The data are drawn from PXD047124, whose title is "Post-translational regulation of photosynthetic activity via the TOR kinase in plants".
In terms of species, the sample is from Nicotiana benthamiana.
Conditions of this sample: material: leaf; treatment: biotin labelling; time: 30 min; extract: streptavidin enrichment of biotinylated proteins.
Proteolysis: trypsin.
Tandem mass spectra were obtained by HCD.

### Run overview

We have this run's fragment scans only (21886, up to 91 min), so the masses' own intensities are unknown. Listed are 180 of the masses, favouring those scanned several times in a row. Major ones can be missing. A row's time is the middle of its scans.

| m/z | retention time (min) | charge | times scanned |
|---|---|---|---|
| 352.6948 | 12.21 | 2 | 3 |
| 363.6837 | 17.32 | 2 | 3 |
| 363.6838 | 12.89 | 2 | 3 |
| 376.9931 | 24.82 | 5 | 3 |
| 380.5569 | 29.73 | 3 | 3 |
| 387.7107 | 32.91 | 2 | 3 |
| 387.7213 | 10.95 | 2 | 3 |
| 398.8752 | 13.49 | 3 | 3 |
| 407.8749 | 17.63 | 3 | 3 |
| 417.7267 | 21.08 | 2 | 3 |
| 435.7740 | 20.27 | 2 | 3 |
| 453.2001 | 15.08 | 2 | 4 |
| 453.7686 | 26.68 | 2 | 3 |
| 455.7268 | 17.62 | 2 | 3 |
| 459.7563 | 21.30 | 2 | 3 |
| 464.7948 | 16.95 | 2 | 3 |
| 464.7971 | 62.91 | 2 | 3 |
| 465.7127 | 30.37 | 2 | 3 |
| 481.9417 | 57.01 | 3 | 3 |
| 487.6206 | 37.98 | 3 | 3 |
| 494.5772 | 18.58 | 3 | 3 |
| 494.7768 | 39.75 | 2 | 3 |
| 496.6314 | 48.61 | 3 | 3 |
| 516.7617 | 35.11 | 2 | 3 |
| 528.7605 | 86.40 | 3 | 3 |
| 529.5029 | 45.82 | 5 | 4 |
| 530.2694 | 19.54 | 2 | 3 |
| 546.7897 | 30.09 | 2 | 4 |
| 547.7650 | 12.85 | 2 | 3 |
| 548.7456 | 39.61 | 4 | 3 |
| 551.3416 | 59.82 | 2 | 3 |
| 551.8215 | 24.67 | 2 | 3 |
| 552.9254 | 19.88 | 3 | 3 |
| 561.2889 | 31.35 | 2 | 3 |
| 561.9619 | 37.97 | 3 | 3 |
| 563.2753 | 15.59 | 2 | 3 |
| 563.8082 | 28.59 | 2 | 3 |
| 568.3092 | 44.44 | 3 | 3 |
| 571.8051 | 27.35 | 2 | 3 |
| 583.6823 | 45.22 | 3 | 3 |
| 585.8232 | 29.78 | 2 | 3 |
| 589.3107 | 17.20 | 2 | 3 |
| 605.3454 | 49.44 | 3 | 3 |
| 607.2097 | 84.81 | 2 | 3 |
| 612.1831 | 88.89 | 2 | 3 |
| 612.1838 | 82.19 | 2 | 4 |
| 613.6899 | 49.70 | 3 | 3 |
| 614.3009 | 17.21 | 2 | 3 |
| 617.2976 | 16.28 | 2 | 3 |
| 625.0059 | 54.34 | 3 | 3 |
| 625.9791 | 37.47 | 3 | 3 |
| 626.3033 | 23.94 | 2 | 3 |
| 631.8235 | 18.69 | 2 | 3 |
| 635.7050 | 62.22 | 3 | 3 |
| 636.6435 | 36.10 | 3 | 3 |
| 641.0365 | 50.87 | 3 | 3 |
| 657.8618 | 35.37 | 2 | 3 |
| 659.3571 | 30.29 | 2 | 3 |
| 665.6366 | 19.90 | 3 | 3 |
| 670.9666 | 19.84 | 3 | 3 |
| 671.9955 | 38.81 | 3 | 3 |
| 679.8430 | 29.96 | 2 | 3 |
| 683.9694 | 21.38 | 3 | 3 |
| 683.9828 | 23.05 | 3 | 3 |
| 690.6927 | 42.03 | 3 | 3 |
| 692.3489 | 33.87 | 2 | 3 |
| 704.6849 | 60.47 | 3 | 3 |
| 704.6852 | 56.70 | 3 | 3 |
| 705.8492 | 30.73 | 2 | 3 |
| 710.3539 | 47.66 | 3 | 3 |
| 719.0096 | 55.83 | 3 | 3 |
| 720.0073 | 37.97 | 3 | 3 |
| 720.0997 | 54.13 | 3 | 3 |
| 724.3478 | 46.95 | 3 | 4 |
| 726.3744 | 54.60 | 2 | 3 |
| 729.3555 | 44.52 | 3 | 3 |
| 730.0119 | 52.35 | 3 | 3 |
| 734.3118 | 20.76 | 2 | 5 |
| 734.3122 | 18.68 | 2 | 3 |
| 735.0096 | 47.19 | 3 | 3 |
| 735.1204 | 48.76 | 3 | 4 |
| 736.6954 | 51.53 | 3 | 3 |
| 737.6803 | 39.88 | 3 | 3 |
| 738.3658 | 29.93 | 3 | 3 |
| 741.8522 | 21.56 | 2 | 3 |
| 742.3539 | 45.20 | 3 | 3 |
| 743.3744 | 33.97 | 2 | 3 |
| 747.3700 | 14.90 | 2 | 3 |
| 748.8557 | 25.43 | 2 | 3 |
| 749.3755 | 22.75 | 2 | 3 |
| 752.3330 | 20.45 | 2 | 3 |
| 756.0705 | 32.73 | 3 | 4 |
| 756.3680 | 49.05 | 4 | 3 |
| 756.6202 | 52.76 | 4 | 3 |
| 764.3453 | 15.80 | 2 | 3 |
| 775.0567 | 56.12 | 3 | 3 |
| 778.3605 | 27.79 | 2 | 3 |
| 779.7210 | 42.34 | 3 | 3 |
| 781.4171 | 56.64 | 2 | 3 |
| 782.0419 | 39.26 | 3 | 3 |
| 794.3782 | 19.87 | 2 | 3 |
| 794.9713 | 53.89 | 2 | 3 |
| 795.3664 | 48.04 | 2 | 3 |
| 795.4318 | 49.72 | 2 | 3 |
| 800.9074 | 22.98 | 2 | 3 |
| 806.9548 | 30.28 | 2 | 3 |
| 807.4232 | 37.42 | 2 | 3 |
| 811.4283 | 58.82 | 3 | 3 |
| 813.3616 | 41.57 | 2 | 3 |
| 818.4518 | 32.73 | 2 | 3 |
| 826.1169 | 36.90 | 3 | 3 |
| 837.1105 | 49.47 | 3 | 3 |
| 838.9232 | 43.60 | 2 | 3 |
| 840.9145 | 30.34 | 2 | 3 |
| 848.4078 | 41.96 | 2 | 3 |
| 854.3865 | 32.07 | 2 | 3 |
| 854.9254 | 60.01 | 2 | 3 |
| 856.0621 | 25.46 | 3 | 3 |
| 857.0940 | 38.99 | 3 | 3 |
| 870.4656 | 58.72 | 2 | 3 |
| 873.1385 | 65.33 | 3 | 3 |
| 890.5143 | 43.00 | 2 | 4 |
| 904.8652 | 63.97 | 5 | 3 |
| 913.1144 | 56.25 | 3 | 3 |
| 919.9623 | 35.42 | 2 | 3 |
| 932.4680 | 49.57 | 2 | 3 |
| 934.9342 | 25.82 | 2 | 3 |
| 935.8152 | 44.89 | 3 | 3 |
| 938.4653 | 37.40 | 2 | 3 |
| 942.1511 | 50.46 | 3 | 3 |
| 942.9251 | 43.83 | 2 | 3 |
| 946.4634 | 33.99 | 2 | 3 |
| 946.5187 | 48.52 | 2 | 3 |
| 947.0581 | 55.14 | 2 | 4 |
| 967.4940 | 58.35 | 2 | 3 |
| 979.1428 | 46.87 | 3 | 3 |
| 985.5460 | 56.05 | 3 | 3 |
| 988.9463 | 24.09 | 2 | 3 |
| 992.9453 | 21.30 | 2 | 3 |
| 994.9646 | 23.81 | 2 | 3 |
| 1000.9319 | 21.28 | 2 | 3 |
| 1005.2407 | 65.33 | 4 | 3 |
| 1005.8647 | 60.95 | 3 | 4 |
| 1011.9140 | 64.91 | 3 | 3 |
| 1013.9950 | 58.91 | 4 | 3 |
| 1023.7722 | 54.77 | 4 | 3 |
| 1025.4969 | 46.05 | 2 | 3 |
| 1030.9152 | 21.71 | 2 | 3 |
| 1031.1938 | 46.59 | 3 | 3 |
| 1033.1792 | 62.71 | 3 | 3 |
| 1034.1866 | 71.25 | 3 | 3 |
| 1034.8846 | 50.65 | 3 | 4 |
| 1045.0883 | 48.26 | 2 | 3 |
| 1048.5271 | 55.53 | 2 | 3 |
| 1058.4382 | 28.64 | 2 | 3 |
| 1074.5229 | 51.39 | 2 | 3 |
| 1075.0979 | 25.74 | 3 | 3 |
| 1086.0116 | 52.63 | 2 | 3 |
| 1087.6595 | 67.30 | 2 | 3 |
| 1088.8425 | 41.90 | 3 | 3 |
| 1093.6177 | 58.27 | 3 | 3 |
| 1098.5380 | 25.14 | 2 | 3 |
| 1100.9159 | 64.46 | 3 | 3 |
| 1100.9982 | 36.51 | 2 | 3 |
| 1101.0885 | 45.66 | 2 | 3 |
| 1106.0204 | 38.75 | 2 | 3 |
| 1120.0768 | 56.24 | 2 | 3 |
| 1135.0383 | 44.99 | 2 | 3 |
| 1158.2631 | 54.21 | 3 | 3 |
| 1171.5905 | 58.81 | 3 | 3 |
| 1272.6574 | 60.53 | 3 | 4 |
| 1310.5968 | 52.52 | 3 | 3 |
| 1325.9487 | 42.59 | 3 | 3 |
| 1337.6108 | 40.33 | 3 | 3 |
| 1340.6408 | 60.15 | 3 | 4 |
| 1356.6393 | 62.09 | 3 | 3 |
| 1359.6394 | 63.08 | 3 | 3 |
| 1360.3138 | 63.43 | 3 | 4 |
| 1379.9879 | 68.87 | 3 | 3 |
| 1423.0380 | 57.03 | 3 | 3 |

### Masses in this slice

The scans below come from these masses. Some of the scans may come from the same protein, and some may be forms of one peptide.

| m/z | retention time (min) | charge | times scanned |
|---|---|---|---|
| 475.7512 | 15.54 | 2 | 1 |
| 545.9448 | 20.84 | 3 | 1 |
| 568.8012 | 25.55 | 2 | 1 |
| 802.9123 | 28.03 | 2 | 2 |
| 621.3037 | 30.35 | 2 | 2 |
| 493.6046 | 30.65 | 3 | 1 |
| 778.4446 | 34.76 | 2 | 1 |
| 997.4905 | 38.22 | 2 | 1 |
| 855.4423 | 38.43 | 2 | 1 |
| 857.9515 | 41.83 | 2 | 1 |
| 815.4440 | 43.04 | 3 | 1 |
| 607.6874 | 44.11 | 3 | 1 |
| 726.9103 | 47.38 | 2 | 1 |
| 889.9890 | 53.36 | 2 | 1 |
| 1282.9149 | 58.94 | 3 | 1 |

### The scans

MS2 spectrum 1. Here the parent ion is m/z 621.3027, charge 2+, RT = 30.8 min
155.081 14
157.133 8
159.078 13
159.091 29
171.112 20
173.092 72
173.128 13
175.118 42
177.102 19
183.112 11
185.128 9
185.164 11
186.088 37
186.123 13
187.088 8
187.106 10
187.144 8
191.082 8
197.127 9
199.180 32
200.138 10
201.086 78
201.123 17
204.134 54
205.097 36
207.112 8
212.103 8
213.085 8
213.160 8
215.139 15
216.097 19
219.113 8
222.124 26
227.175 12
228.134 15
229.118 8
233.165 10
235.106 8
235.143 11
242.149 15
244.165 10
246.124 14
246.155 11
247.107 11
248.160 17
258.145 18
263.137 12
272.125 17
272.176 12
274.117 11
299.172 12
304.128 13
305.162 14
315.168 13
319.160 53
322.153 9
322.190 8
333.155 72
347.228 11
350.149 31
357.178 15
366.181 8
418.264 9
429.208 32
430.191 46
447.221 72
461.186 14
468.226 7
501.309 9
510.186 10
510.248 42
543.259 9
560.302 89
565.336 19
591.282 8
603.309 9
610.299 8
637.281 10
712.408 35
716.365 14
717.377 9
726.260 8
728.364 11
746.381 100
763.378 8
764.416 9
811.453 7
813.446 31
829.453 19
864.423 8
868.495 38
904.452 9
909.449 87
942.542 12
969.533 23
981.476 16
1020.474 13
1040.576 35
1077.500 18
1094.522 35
Assignments: 204.134 (y2+ +GK) | 319.160 (y3+ +D) | 447.221 (y4+ +Q) | 560.302 (y5+ +I) | 746.381 (y6+ +W) | 909.449 (y7+ +Y) | 1094.522 (y9+ +GQ) | 205.097 (b2+ +FG) | 333.155 (b3+ +Q) | 186.123 (y2-H2O+) | 187.106 (y2-NH3+) | 429.208 (y4-H2O+) | 430.191 (y4-NH3+) | 728.364 (y6-H2O+) | 510.248 (y8-H2O++) | 187.088 (b2-H2O+) | 177.102 (a2+) | 305.162 (a3+) | 186.088 (int. GQ) | 242.149 (int. IQ) | 322.153 (int. YW-CO) | 350.149 (int. YW) | 357.178 (int. IQD) | 159.091 (imm W)
Possible peptides:
* FGQYWIQDGK 0.99
Likely interfering peptide: AEATGVFFAVTK/2 at m/z 620.83, with 201.086 (b2+) | 248.160 (y2+) | 272.125 (b3+) | 347.228 (y3+) | 418.264 (y4+) | 565.336 (y5+) | 868.495 (y8+) | 969.533 (y9+) | 1040.576 (y10+)

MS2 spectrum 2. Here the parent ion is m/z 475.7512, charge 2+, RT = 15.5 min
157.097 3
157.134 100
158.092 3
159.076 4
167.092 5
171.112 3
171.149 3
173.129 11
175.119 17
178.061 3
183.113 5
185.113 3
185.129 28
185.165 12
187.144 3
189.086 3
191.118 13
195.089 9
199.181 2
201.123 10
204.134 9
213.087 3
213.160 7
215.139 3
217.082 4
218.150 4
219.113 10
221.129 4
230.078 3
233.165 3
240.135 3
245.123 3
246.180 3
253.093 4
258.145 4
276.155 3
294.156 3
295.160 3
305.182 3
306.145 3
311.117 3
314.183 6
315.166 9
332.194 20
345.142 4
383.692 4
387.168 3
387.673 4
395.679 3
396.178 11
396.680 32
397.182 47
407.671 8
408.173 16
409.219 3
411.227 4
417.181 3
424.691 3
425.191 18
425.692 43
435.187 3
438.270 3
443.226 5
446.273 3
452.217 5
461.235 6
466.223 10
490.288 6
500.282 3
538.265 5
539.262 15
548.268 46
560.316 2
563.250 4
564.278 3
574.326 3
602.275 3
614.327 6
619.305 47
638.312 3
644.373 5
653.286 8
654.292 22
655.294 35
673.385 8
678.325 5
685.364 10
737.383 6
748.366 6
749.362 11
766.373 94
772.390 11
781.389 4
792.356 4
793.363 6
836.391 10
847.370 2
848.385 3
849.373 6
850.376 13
Assignments: 204.134 (y2+ +GK) | 461.235 (y4+ +EQ) | 548.268 (y5+ +S) | 766.373 (y7+ +FA) | 383.692 (y7++) | 185.129 (b2+ +AI) | 332.194 (b3+ +F) | 619.305 (b6+ +ASE) | 315.166 (y3-NH3+) | 443.226 (y4-H2O+) | 602.275 (y6-NH3+) | 748.366 (y7-H2O+) | 314.183 (b3-H2O+) | 157.134 (a2+) | 306.145 (int. FAS) | 345.142 (int. SEQ) | 435.187 (int. FASE)
Possible peptides:
* AIFASEQGK 0.99

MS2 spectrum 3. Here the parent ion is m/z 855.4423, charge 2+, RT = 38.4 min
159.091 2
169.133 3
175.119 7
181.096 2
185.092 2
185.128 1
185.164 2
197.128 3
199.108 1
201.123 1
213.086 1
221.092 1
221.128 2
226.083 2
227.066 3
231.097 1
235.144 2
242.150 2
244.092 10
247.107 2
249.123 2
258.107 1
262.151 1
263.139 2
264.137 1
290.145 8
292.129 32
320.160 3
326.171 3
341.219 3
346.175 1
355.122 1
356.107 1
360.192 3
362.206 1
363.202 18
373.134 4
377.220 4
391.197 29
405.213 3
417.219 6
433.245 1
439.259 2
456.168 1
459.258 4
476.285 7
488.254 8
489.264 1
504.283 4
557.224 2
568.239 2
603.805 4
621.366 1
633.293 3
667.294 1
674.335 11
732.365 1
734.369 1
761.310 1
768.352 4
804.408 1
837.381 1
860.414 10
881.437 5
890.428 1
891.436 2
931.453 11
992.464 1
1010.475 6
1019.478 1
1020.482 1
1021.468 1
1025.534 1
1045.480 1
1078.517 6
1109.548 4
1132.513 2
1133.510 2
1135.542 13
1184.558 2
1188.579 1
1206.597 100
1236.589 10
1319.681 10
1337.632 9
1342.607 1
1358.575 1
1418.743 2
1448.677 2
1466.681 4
Assignments: 175.119 (y1+ +R) | 290.145 (y2+ +D) | 568.239 (y4+ +YD) | 667.294 (y5+ +V) | 768.352 (y6+ +T) | 881.437 (y7+ +I) | 1010.475 (y8+ +E) | 1109.548 (y9+ +V) | 1206.597 (y10+ +P) | 603.805 (y10++) | 1319.681 (y11+ +I) | 1418.743 (y12+ +V) | 292.129 (b3+ +AGY) | 391.197 (b4+ +V) | 504.283 (b5+ +I) | 992.464 (y8-H2O+) | 1188.579 (y10-H2O+) | 264.137 (a3+) | 363.202 (a4+) | 476.285 (a5+) | 169.133 (int. PV-CO) | 197.128 (int. PV) | 201.123 (int. TV) | 221.092 (int. GY) | 235.144 (int. YV-CO) | 263.139 (int. YV) | 320.160 (int. GYV) | 326.171 (int. PVE) | 433.245 (int. GYVI)
Possible peptides:
* AGYVIPVEITVYDDR 0.99

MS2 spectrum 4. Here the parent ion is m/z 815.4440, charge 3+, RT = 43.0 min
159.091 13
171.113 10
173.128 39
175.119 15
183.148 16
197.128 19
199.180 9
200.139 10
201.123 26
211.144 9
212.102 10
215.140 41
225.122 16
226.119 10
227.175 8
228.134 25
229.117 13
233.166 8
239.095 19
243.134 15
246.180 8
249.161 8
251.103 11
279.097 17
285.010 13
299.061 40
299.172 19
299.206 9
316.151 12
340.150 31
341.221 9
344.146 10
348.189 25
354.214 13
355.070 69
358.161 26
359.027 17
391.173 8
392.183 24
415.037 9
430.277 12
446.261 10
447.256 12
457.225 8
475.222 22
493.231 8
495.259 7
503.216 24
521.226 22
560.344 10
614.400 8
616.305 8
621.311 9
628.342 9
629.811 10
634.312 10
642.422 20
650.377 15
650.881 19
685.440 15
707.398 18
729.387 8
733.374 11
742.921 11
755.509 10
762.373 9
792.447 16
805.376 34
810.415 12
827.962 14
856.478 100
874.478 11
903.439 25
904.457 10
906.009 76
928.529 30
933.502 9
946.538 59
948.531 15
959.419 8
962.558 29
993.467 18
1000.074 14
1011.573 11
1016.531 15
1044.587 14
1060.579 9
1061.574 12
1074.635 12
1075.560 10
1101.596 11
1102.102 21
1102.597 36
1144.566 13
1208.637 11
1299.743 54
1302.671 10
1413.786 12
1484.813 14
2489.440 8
Assignments: 348.189 (y4+) | 447.256 (y5+ +V) | 560.344 (y6+ +I) | 946.538 (y10+) | 1074.635 (y11+ +K) | 1299.743 (y13+ +PQ) | 650.377 (y13++) | 1413.786 (y14+ +N) | 707.398 (y14++) | 1484.813 (y15+ +A) | 742.921 (y15++) | 792.447 (y16++ +V) | 827.962 (y17++ +A) | 856.478 (y18++ +G) | 906.009 (y19++ +V) | 962.558 (y20++ +L) | 1101.596 (y22++ +DY) | 243.134 (b2+ +EL) | 358.161 (b3+ +D) | 521.226 (b4+ +Y) | 634.312 (b5+ +L) | 733.374 (b6+ +V) | 928.529 (y10-H2O+) | 225.122 (b2-H2O+) | 340.150 (b3-H2O+) | 503.216 (b4-H2O+) | 616.305 (b5-H2O+) | 215.140 (a2+) | 493.231 (a4+) | 171.113 (int. AV) | 201.123 (int. LD-CO) | 212.102 (int. NP) | 226.119 (int. PQ) | 228.134 (int. VGA) | 229.117 (int. LD) | 251.103 (int. DY-CO) | 279.097 (int. DY) | 299.172 (int. GAVA) | 341.221 (int. LVGA) | 354.214 (int. PQK) | 392.183 (int. LDY) | 650.881 (y13++ isotope) | 1102.102 (y22++ isotope) | 1102.597 (y22++ 2nd isotope)
Possible peptides:
* ELDYLVGAVANPQKPFAAIVGGSK 0.99

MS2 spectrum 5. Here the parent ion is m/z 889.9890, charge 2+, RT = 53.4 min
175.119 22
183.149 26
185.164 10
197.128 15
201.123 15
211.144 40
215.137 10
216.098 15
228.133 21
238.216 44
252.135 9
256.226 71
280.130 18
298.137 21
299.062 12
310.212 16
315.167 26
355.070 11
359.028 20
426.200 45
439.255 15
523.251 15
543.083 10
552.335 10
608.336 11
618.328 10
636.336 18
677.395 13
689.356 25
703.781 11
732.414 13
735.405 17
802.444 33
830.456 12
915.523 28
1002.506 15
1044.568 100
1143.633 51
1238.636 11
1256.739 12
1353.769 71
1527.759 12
Assignments: 175.119 (y1+ +R) | 689.356 (y6+) | 802.444 (y7+ +L) | 915.523 (y8+ +I) | 1044.568 (y9+ +E) | 1143.633 (y10+ +V) | 1256.739 (y11+ +L) | 1353.769 (y12+ +P) | 677.395 (y12++) | 298.137 (b3+ +[Gln->pyro-Glu]-QSV) | 426.200 (b4+ +Q) | 523.251 (b5+ +P) | 636.336 (b6+ +L) | 735.405 (b7+ +V) | 732.414 (y13-H2O++) | 280.130 (b3-H2O+) | 618.328 (b6-H2O+) | 608.336 (a6+) | 183.149 (int. PL-CO) | 211.144 (int. PL) | 216.098 (int. NT) | 228.133 (int. VQ) | 310.212 (int. PLV) | 315.167 (int. SVQ) | 439.255 (int. PLVE)
Possible peptides:
* [Gln->pyro-Glu]-QSVQPLVEILNTGLER 0.99

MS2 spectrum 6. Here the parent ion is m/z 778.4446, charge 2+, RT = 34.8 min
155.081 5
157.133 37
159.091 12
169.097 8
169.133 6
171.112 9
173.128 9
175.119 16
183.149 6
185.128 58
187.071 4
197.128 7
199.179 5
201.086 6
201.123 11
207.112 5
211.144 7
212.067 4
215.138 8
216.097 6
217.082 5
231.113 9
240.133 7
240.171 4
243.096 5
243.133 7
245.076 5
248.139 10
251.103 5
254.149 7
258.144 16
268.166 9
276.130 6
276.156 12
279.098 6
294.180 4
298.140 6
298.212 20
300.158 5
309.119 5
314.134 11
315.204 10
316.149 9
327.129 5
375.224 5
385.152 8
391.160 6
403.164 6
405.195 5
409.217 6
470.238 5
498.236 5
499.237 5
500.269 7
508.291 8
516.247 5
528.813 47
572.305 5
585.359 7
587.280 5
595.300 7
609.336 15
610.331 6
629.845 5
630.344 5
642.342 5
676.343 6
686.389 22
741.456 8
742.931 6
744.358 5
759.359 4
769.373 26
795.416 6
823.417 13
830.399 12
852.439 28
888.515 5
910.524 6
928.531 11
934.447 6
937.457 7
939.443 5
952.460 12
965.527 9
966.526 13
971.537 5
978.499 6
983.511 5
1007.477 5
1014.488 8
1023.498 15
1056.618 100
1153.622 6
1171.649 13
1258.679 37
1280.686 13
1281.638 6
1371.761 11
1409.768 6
Assignments: 276.156 (y2+ +EK) | 375.224 (y3+ +V) | 585.359 (y5+ +PL) | 741.456 (y6+ +R) | 888.515 (y7+ +F) | 1056.618 (y9+ +PA) | 528.813 (y9++) | 1171.649 (y10+ +D) | 1258.679 (y11+ +S) | 629.845 (y11++) | 1371.761 (y12+ +L) | 686.389 (y12++) | 742.931 (y13++ +L) | 185.128 (b2+ +AL) | 298.212 (b3+ +L) | 500.269 (b5+ +SD) | 971.537 (b9+) | 1409.768 (b13+) | 258.144 (y2-H2O+) | 1153.622 (y10-H2O+) | 157.133 (a2+) | 169.097 (int. PA) | 173.128 (int. LS-CO) | 183.149 (int. PL-CO) | 201.123 (int. LS) | 211.144 (int. PL) | 298.140 (int. LSD-H2O) | 316.149 (int. LSD) | 630.344 (y11++ isotope)
Possible peptides:
* ALLSDPAFRPLVEK 0.99

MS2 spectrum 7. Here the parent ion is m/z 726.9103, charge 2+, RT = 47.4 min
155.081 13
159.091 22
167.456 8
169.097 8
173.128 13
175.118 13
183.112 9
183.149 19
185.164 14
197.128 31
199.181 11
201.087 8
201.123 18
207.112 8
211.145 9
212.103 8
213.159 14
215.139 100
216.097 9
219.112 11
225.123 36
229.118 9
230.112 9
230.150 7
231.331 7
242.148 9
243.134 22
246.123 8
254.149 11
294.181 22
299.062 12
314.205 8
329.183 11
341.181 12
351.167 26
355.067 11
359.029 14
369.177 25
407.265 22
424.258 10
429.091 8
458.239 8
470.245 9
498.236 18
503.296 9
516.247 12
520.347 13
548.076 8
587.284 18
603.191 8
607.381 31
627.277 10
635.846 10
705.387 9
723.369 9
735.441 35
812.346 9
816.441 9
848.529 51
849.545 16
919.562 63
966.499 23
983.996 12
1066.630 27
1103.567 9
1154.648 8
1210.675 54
Assignments: 294.181 (y2+ +FK) | 407.265 (y3+ +L) | 520.347 (y4+ +L) | 607.381 (y5+ +S) | 735.441 (y6+ +Q) | 848.529 (y7+ +L) | 919.562 (y8+ +A) | 1066.630 (y9+ +F) | 1210.675 (y11+ +GS) | 243.134 (b2+ +EL) | 225.123 (b2-H2O+) | 369.177 (b4-H2O+) | 516.247 (b5-H2O+) | 587.284 (b6-H2O+) | 215.139 (a2+) | 173.128 (int. SL-CO) | 183.112 (int. SL-H2O) | 201.123 (int. SL) | 216.097 (int. QS) | 219.112 (int. FA) | 242.148 (int. LQ) | 314.205 (int. SLL) | 329.183 (int. LQS)
Possible peptides:
* ELGSFALQSLLFK 0.99

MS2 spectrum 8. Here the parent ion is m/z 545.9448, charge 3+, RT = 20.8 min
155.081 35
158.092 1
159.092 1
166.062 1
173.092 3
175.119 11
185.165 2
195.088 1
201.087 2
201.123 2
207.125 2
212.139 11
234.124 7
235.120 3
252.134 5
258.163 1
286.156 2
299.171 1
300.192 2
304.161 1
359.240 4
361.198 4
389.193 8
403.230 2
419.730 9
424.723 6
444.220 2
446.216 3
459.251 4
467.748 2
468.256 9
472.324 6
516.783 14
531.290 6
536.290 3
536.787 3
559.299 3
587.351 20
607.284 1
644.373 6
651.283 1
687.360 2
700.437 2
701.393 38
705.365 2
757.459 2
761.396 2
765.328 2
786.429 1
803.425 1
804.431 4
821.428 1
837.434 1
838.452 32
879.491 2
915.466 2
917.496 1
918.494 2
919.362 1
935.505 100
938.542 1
Assignments: 175.119 (y1+ +R) | 359.240 (y3+ +AI) | 472.324 (y4+ +I) | 587.351 (y5+ +D) | 700.437 (y6+ +I) | 757.459 (y7+ +G) | 201.087 (b2+ +AE) | 651.283 (b7+) | 765.328 (b8+ +N) | 158.092 (y1-NH3+) | 919.362 (b10-NH3+) | 173.092 (a2+)
Possible peptides:
* AEQGHGANNGIDIAIR 0.90

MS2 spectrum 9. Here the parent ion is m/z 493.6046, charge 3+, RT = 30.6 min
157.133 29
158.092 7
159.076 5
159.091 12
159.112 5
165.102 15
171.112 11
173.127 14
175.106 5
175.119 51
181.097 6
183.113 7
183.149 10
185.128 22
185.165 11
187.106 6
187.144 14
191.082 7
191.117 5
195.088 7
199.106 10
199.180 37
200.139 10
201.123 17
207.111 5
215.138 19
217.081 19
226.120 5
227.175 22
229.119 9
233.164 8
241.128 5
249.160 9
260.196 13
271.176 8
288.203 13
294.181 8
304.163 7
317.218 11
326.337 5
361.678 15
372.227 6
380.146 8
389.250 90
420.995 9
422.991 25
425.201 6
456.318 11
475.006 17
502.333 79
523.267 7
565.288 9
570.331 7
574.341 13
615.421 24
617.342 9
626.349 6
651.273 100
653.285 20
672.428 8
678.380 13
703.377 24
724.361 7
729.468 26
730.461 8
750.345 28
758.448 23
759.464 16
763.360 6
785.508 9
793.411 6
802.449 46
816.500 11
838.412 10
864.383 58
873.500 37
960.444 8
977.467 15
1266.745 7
Assignments: 175.119 (y1+ +R) | 288.203 (y2+ +I) | 389.250 (y3+ +T) | 502.333 (y4+ +I) | 615.421 (y5+ +L) | 729.468 (y6+ +N) | 651.273 (b5+) | 750.345 (b6+ +V) | 864.383 (b7+ +N) | 977.467 (b8+ +L) | 158.092 (y1-NH3+) | 271.176 (y2-NH3+) | 372.227 (y3-NH3+) | 241.128 (b2-NH3+) | 960.444 (b8-NH3+)
Possible peptides:
* TRYDDVNLITIR 0.99

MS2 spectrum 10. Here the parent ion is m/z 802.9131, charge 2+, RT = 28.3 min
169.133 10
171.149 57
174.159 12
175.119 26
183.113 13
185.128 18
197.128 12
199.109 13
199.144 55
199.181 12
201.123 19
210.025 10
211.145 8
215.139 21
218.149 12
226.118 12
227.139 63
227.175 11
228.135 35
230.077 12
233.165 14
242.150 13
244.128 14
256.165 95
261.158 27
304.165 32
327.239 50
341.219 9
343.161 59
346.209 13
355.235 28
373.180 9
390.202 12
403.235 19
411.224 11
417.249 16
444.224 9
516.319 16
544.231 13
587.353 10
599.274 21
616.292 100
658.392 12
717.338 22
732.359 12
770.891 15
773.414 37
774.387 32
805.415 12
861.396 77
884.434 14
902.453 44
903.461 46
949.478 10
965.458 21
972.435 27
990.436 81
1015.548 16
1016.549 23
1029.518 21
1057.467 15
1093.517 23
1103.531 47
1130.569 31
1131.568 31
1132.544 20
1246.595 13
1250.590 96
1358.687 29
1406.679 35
Assignments: 261.158 (y2+ +NK) | 390.202 (y3+ +E) | 616.292 (y5+ +PE) | 717.338 (y6+ +T) | 861.396 (y8+ +SG) | 990.436 (y9+ +E) | 1103.531 (y10+ +L) | 1250.590 (y11+ +F) | 1406.679 (y13+ +GV) | 199.144 (b2+ +VV) | 256.165 (b3+ +G) | 355.235 (b4+ +V) | 244.128 (y2-NH3+) | 599.274 (y5-NH3+) | 972.435 (y9-H2O+) | 171.149 (a2+) | 327.239 (a4+) | 199.109 (int. TP) | 304.165 (int. GVF) | 343.161 (int. SGTP) | 403.235 (int. VGVF) | 417.249 (int. GVFL)
Possible peptides:
* VVGVFLESGTPEENK 0.99

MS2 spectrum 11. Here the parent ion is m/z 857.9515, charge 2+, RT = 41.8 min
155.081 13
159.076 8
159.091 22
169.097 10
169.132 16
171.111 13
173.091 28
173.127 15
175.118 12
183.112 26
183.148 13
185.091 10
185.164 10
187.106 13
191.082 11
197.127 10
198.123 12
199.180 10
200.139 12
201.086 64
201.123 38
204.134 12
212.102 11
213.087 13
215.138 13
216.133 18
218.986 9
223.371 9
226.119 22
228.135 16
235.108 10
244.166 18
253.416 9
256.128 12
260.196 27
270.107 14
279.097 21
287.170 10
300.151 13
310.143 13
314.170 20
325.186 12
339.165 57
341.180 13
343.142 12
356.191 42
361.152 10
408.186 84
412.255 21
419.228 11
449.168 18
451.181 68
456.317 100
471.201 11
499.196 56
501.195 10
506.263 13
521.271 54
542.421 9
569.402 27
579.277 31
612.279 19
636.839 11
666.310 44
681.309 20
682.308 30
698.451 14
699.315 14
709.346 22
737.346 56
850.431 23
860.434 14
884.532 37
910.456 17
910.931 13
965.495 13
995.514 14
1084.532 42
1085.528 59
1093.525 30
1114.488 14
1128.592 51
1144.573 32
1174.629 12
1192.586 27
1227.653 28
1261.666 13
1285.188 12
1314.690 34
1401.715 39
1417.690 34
Assignments: 260.196 (y2+ +LK) | 456.317 (y4+ +PV) | 569.402 (y5+ +L) | 1128.592 (y9+) | 1227.653 (y10+ +V) | 1314.690 (y11+ +S) | 1401.715 (y12+ +S) | 201.086 (b2+ +AE) | 314.170 (b3+ +I) | 173.091 (a2+) | 159.091 (imm W)
Possible peptides:
* AEISSVDEWELPVLK 0.90
* AELSSVDEWELPVLK 0.05
I/L variants: identical fragment masses.

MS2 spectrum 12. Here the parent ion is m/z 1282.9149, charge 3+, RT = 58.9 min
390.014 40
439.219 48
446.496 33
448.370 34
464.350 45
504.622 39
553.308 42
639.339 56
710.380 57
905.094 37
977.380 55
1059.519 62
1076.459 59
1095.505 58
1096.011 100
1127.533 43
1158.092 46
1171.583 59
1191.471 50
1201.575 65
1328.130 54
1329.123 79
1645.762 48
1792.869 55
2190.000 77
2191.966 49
Assignments: 439.219 (y3+ +YEK) | 639.339 (y5+ +SL) | 710.380 (y6+ +A) | 1171.583 (y10+) | 2190.000 (y18+) | 1095.505 (y18++) | 1328.130 (y23++) | 977.380 (b8+) | 1076.459 (b9+ +V) | 1191.471 (b10+ +D) | 1096.011 (y18++ isotope)
Possible peptides:
* DDEEIM[Oxidation]DLVDPSAPLPDWFTEQDLANYASLYEK as its M+1 isotope 0.60
* DDEEIM[Oxidation]DLVDPSAPLPDWFTEEDLANYASLYEK 0.30
Different peptides fit this precursor.

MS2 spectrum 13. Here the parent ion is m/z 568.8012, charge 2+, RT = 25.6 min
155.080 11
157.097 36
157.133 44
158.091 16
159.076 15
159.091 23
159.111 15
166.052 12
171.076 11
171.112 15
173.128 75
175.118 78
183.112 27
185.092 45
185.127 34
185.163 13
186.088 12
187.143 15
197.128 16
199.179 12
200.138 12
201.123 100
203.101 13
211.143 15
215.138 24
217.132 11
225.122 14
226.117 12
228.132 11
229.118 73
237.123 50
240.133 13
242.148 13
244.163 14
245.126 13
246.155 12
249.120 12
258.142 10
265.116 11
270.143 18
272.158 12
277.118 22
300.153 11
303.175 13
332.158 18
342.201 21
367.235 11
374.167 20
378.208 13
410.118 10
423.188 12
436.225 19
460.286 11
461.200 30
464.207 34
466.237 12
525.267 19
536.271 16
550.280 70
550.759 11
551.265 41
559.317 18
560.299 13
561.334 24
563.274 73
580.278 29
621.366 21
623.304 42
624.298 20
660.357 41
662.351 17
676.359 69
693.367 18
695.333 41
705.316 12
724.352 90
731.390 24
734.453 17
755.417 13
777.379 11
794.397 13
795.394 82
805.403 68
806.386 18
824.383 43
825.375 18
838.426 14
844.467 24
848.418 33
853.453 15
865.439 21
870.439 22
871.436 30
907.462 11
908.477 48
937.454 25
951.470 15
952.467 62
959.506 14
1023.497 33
Assignments: 423.188 (y3+ +M[Oxidation]EK) | 536.271 (y4+ +L) | 623.304 (y5+ +S) | 724.352 (y6+ +T) | 795.394 (y7+ +A) | 908.477 (y8+ +L) | 1023.497 (y9+ +D) | 229.118 (b2+ +LD) | 342.201 (b3+ +L) | 258.142 (y2-H2O+) | 660.357 (y6-CH4SO+) | 731.390 (y7-CH4SO+) | 777.379 (y7-H2O+) | 959.506 (y9-CH4SO+) | 201.123 (a2+) | 300.153 (int. DLA)
Possible peptides:
* LDLATSLM[Oxidation]EK 0.90
Likely interfering peptide: SPFEIVSSDR/2 at m/z 568.78, with 175.118 (y1+) | 185.092 (b2+) | 332.158 (b3+) | 461.200 (b4+) | 464.207 (y4+) | 563.274 (y5+) | 676.359 (y6+) | 805.403 (y7+) | 952.467 (y8+)

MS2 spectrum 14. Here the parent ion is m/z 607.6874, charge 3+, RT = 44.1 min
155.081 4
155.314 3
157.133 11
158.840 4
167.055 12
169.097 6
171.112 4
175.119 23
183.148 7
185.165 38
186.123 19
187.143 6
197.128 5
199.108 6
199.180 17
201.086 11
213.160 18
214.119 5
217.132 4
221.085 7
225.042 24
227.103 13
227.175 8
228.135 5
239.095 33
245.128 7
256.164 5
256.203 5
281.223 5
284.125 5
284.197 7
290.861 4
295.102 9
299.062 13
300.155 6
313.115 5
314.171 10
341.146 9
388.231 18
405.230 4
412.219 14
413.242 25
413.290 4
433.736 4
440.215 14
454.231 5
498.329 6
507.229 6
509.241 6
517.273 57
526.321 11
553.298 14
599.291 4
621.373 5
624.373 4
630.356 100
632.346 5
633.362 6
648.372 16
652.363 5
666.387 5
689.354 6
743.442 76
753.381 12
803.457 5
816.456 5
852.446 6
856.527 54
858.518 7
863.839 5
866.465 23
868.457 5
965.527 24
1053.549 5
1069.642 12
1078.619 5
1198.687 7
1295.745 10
Assignments: 175.119 (y1+ +R) | 388.231 (y3+ +NV) | 517.273 (y4+ +E) | 630.356 (y5+ +L) | 743.442 (y6+ +L) | 856.527 (y7+ +L) | 1069.642 (y10+ +GGV) | 1198.687 (y11+ +E) | 1295.745 (y12+ +P) | 648.372 (y12++) | 213.160 (b2+ +LV) | 284.197 (b3+ +A) | 413.242 (b4+ +E) | 526.321 (b5+ +I) | 866.465 (b9+) | 965.527 (b10+ +V) | 1078.619 (b11+ +L) | 185.165 (a2+) | 256.203 (a3+) | 498.329 (a5+) | 171.112 (int. VA) | 186.123 (int. NV-CO) | 199.108 (int. PE-CO) | 199.180 (int. LL-CO) | 201.086 (int. AE) | 214.119 (int. NV) | 227.103 (int. PE) | 227.175 (int. LL) | 284.125 (int. PEG) | 300.155 (int. VAE) | 314.171 (int. AEI) | 341.146 (int. PEGG) | 440.215 (int. PEGGV) | 553.298 (int. PEGGVL)
Possible peptides:
* LVAEIPEGGVLLLENVR 0.99

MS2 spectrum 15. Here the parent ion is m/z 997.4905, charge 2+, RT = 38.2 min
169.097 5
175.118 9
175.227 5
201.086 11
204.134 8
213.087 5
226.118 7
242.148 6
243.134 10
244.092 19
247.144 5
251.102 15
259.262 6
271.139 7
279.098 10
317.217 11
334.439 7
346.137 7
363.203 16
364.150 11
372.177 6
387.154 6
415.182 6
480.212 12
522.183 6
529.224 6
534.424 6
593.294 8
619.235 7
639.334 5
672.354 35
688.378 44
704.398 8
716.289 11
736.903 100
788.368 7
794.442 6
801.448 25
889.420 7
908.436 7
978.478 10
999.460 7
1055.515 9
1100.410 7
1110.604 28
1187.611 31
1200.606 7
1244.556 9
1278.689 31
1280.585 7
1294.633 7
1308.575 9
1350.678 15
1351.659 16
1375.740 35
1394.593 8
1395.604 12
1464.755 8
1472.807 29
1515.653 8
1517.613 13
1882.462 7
Assignments: 204.134 (y2+ +GK) | 317.217 (y3+ +L) | 672.354 (y6+ +PEE) | 1110.604 (y10+) | 1278.689 (y12+ +PA) | 1375.740 (y13+ +P) | 688.378 (y13++) | 1472.807 (y14+ +P) | 736.903 (y14++) | 279.098 (b2+ +DY) | 522.183 (b4+ +QD) | 619.235 (b5+ +P) | 716.289 (b6+ +P) | 251.102 (a2+) | 169.097 (int. PA) | 213.087 (int. DP) | 243.134 (int. EL) | 244.092 (int. QD) | 363.203 (int. PPPA) | 372.177 (int. EEL)
Possible peptides:
* DYQDPPPAPLIDPEELGK 0.90

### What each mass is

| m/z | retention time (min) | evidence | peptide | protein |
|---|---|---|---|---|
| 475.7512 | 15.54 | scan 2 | AIFASEQGK | a variant or close relative of monodehydroascorbate reductase (NADH) (A0A1S3YUT4) |
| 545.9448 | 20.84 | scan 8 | AEQGHGANNGIDIAIR | APX |
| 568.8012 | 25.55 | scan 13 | LDLATSLM[Oxidation]EK | Phosphoglycerate kinase, cytosolic (Q42962) |
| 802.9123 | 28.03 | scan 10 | VVGVFLESGTPEENK | monodehydroascorbate reductase (NADH) (A0A1S3YUT4) |
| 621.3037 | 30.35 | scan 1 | FGQYWIQDGK | monodehydroascorbate reductase (NADH) (A0A1S3YUT4) |
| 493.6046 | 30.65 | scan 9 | TRYDDVNLITIR | 3-isopropylmalate dehydrogenase, chloroplastic (A0A1U7XHC8) |
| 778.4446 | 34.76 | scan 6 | ALLSDPAFRPLVEK | APX |
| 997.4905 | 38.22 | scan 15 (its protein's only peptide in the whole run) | DYQDPPPAPLIDPEELGK | Aquaporin PIP2 1 (A0A0A8WJH5) (rests on one peptide) |
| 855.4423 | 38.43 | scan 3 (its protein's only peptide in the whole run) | AGYVIPVEITVYDDR | Large ribosomal subunit protein uL11c (A0A1S4CC61) (rests on one peptide) |
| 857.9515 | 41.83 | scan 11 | AEISSVDEWELPVLK | Protein TRIGALACTOSYLDIACYLGLYCEROL 4, chloroplastic (A0A1S3YFK1) |
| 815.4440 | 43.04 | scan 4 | ELDYLVGAVANPQKPFAAIVGGSK | Phosphoglycerate kinase, cytosolic (Q42962) |
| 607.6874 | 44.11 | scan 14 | LVAEIPEGGVLLLENVR | Phosphoglycerate kinase, cytosolic (Q42962) |
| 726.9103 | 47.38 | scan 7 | ELGSFALQSLLFK | Protein TRIGALACTOSYLDIACYLGLYCEROL 4, chloroplastic (A0A1S3YFK1) |
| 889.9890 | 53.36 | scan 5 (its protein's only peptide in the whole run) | [Gln->pyro-Glu]-QSVQPLVEILNTGLER | Uncharacterized protein LOC104241584 (A0A1U7Y7N9) (rests on one peptide) |
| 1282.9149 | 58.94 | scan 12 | DDEEIM[Oxidation]DLVDPSAPLPDWFTEQDLANYASLYEK as its M+1 isotope (uncertain) | - |

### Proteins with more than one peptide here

- Scans 1, 2 and 10: 3 peptides of monodehydroascorbate reductase (NADH) (LOC107779915, A0A1S3YUT4, Nicotiana tabacum) or of its close relatives.
- Scans 4, 13 and 14: 3 peptides of Phosphoglycerate kinase, cytosolic (Q42962, Nicotiana tabacum). These scans cover residues 106-122, 179-202 and 248-257 of its 401 residues.
- Scans 6 and 8: 2 peptides of Ascorbate peroxidase (APX, Q42941, Nicotiana tabacum). These scans cover residues 64-79 and 210-223 of its 250 residues.
- Scans 7 and 11: 2 peptides of Protein TRIGALACTOSYLDIACYLGLYCEROL 4, chloroplastic (LOC107775640, A0A1S3YFK1, Nicotiana tabacum). These scans cover residues 73-85 and 110-124 of its 461 residues.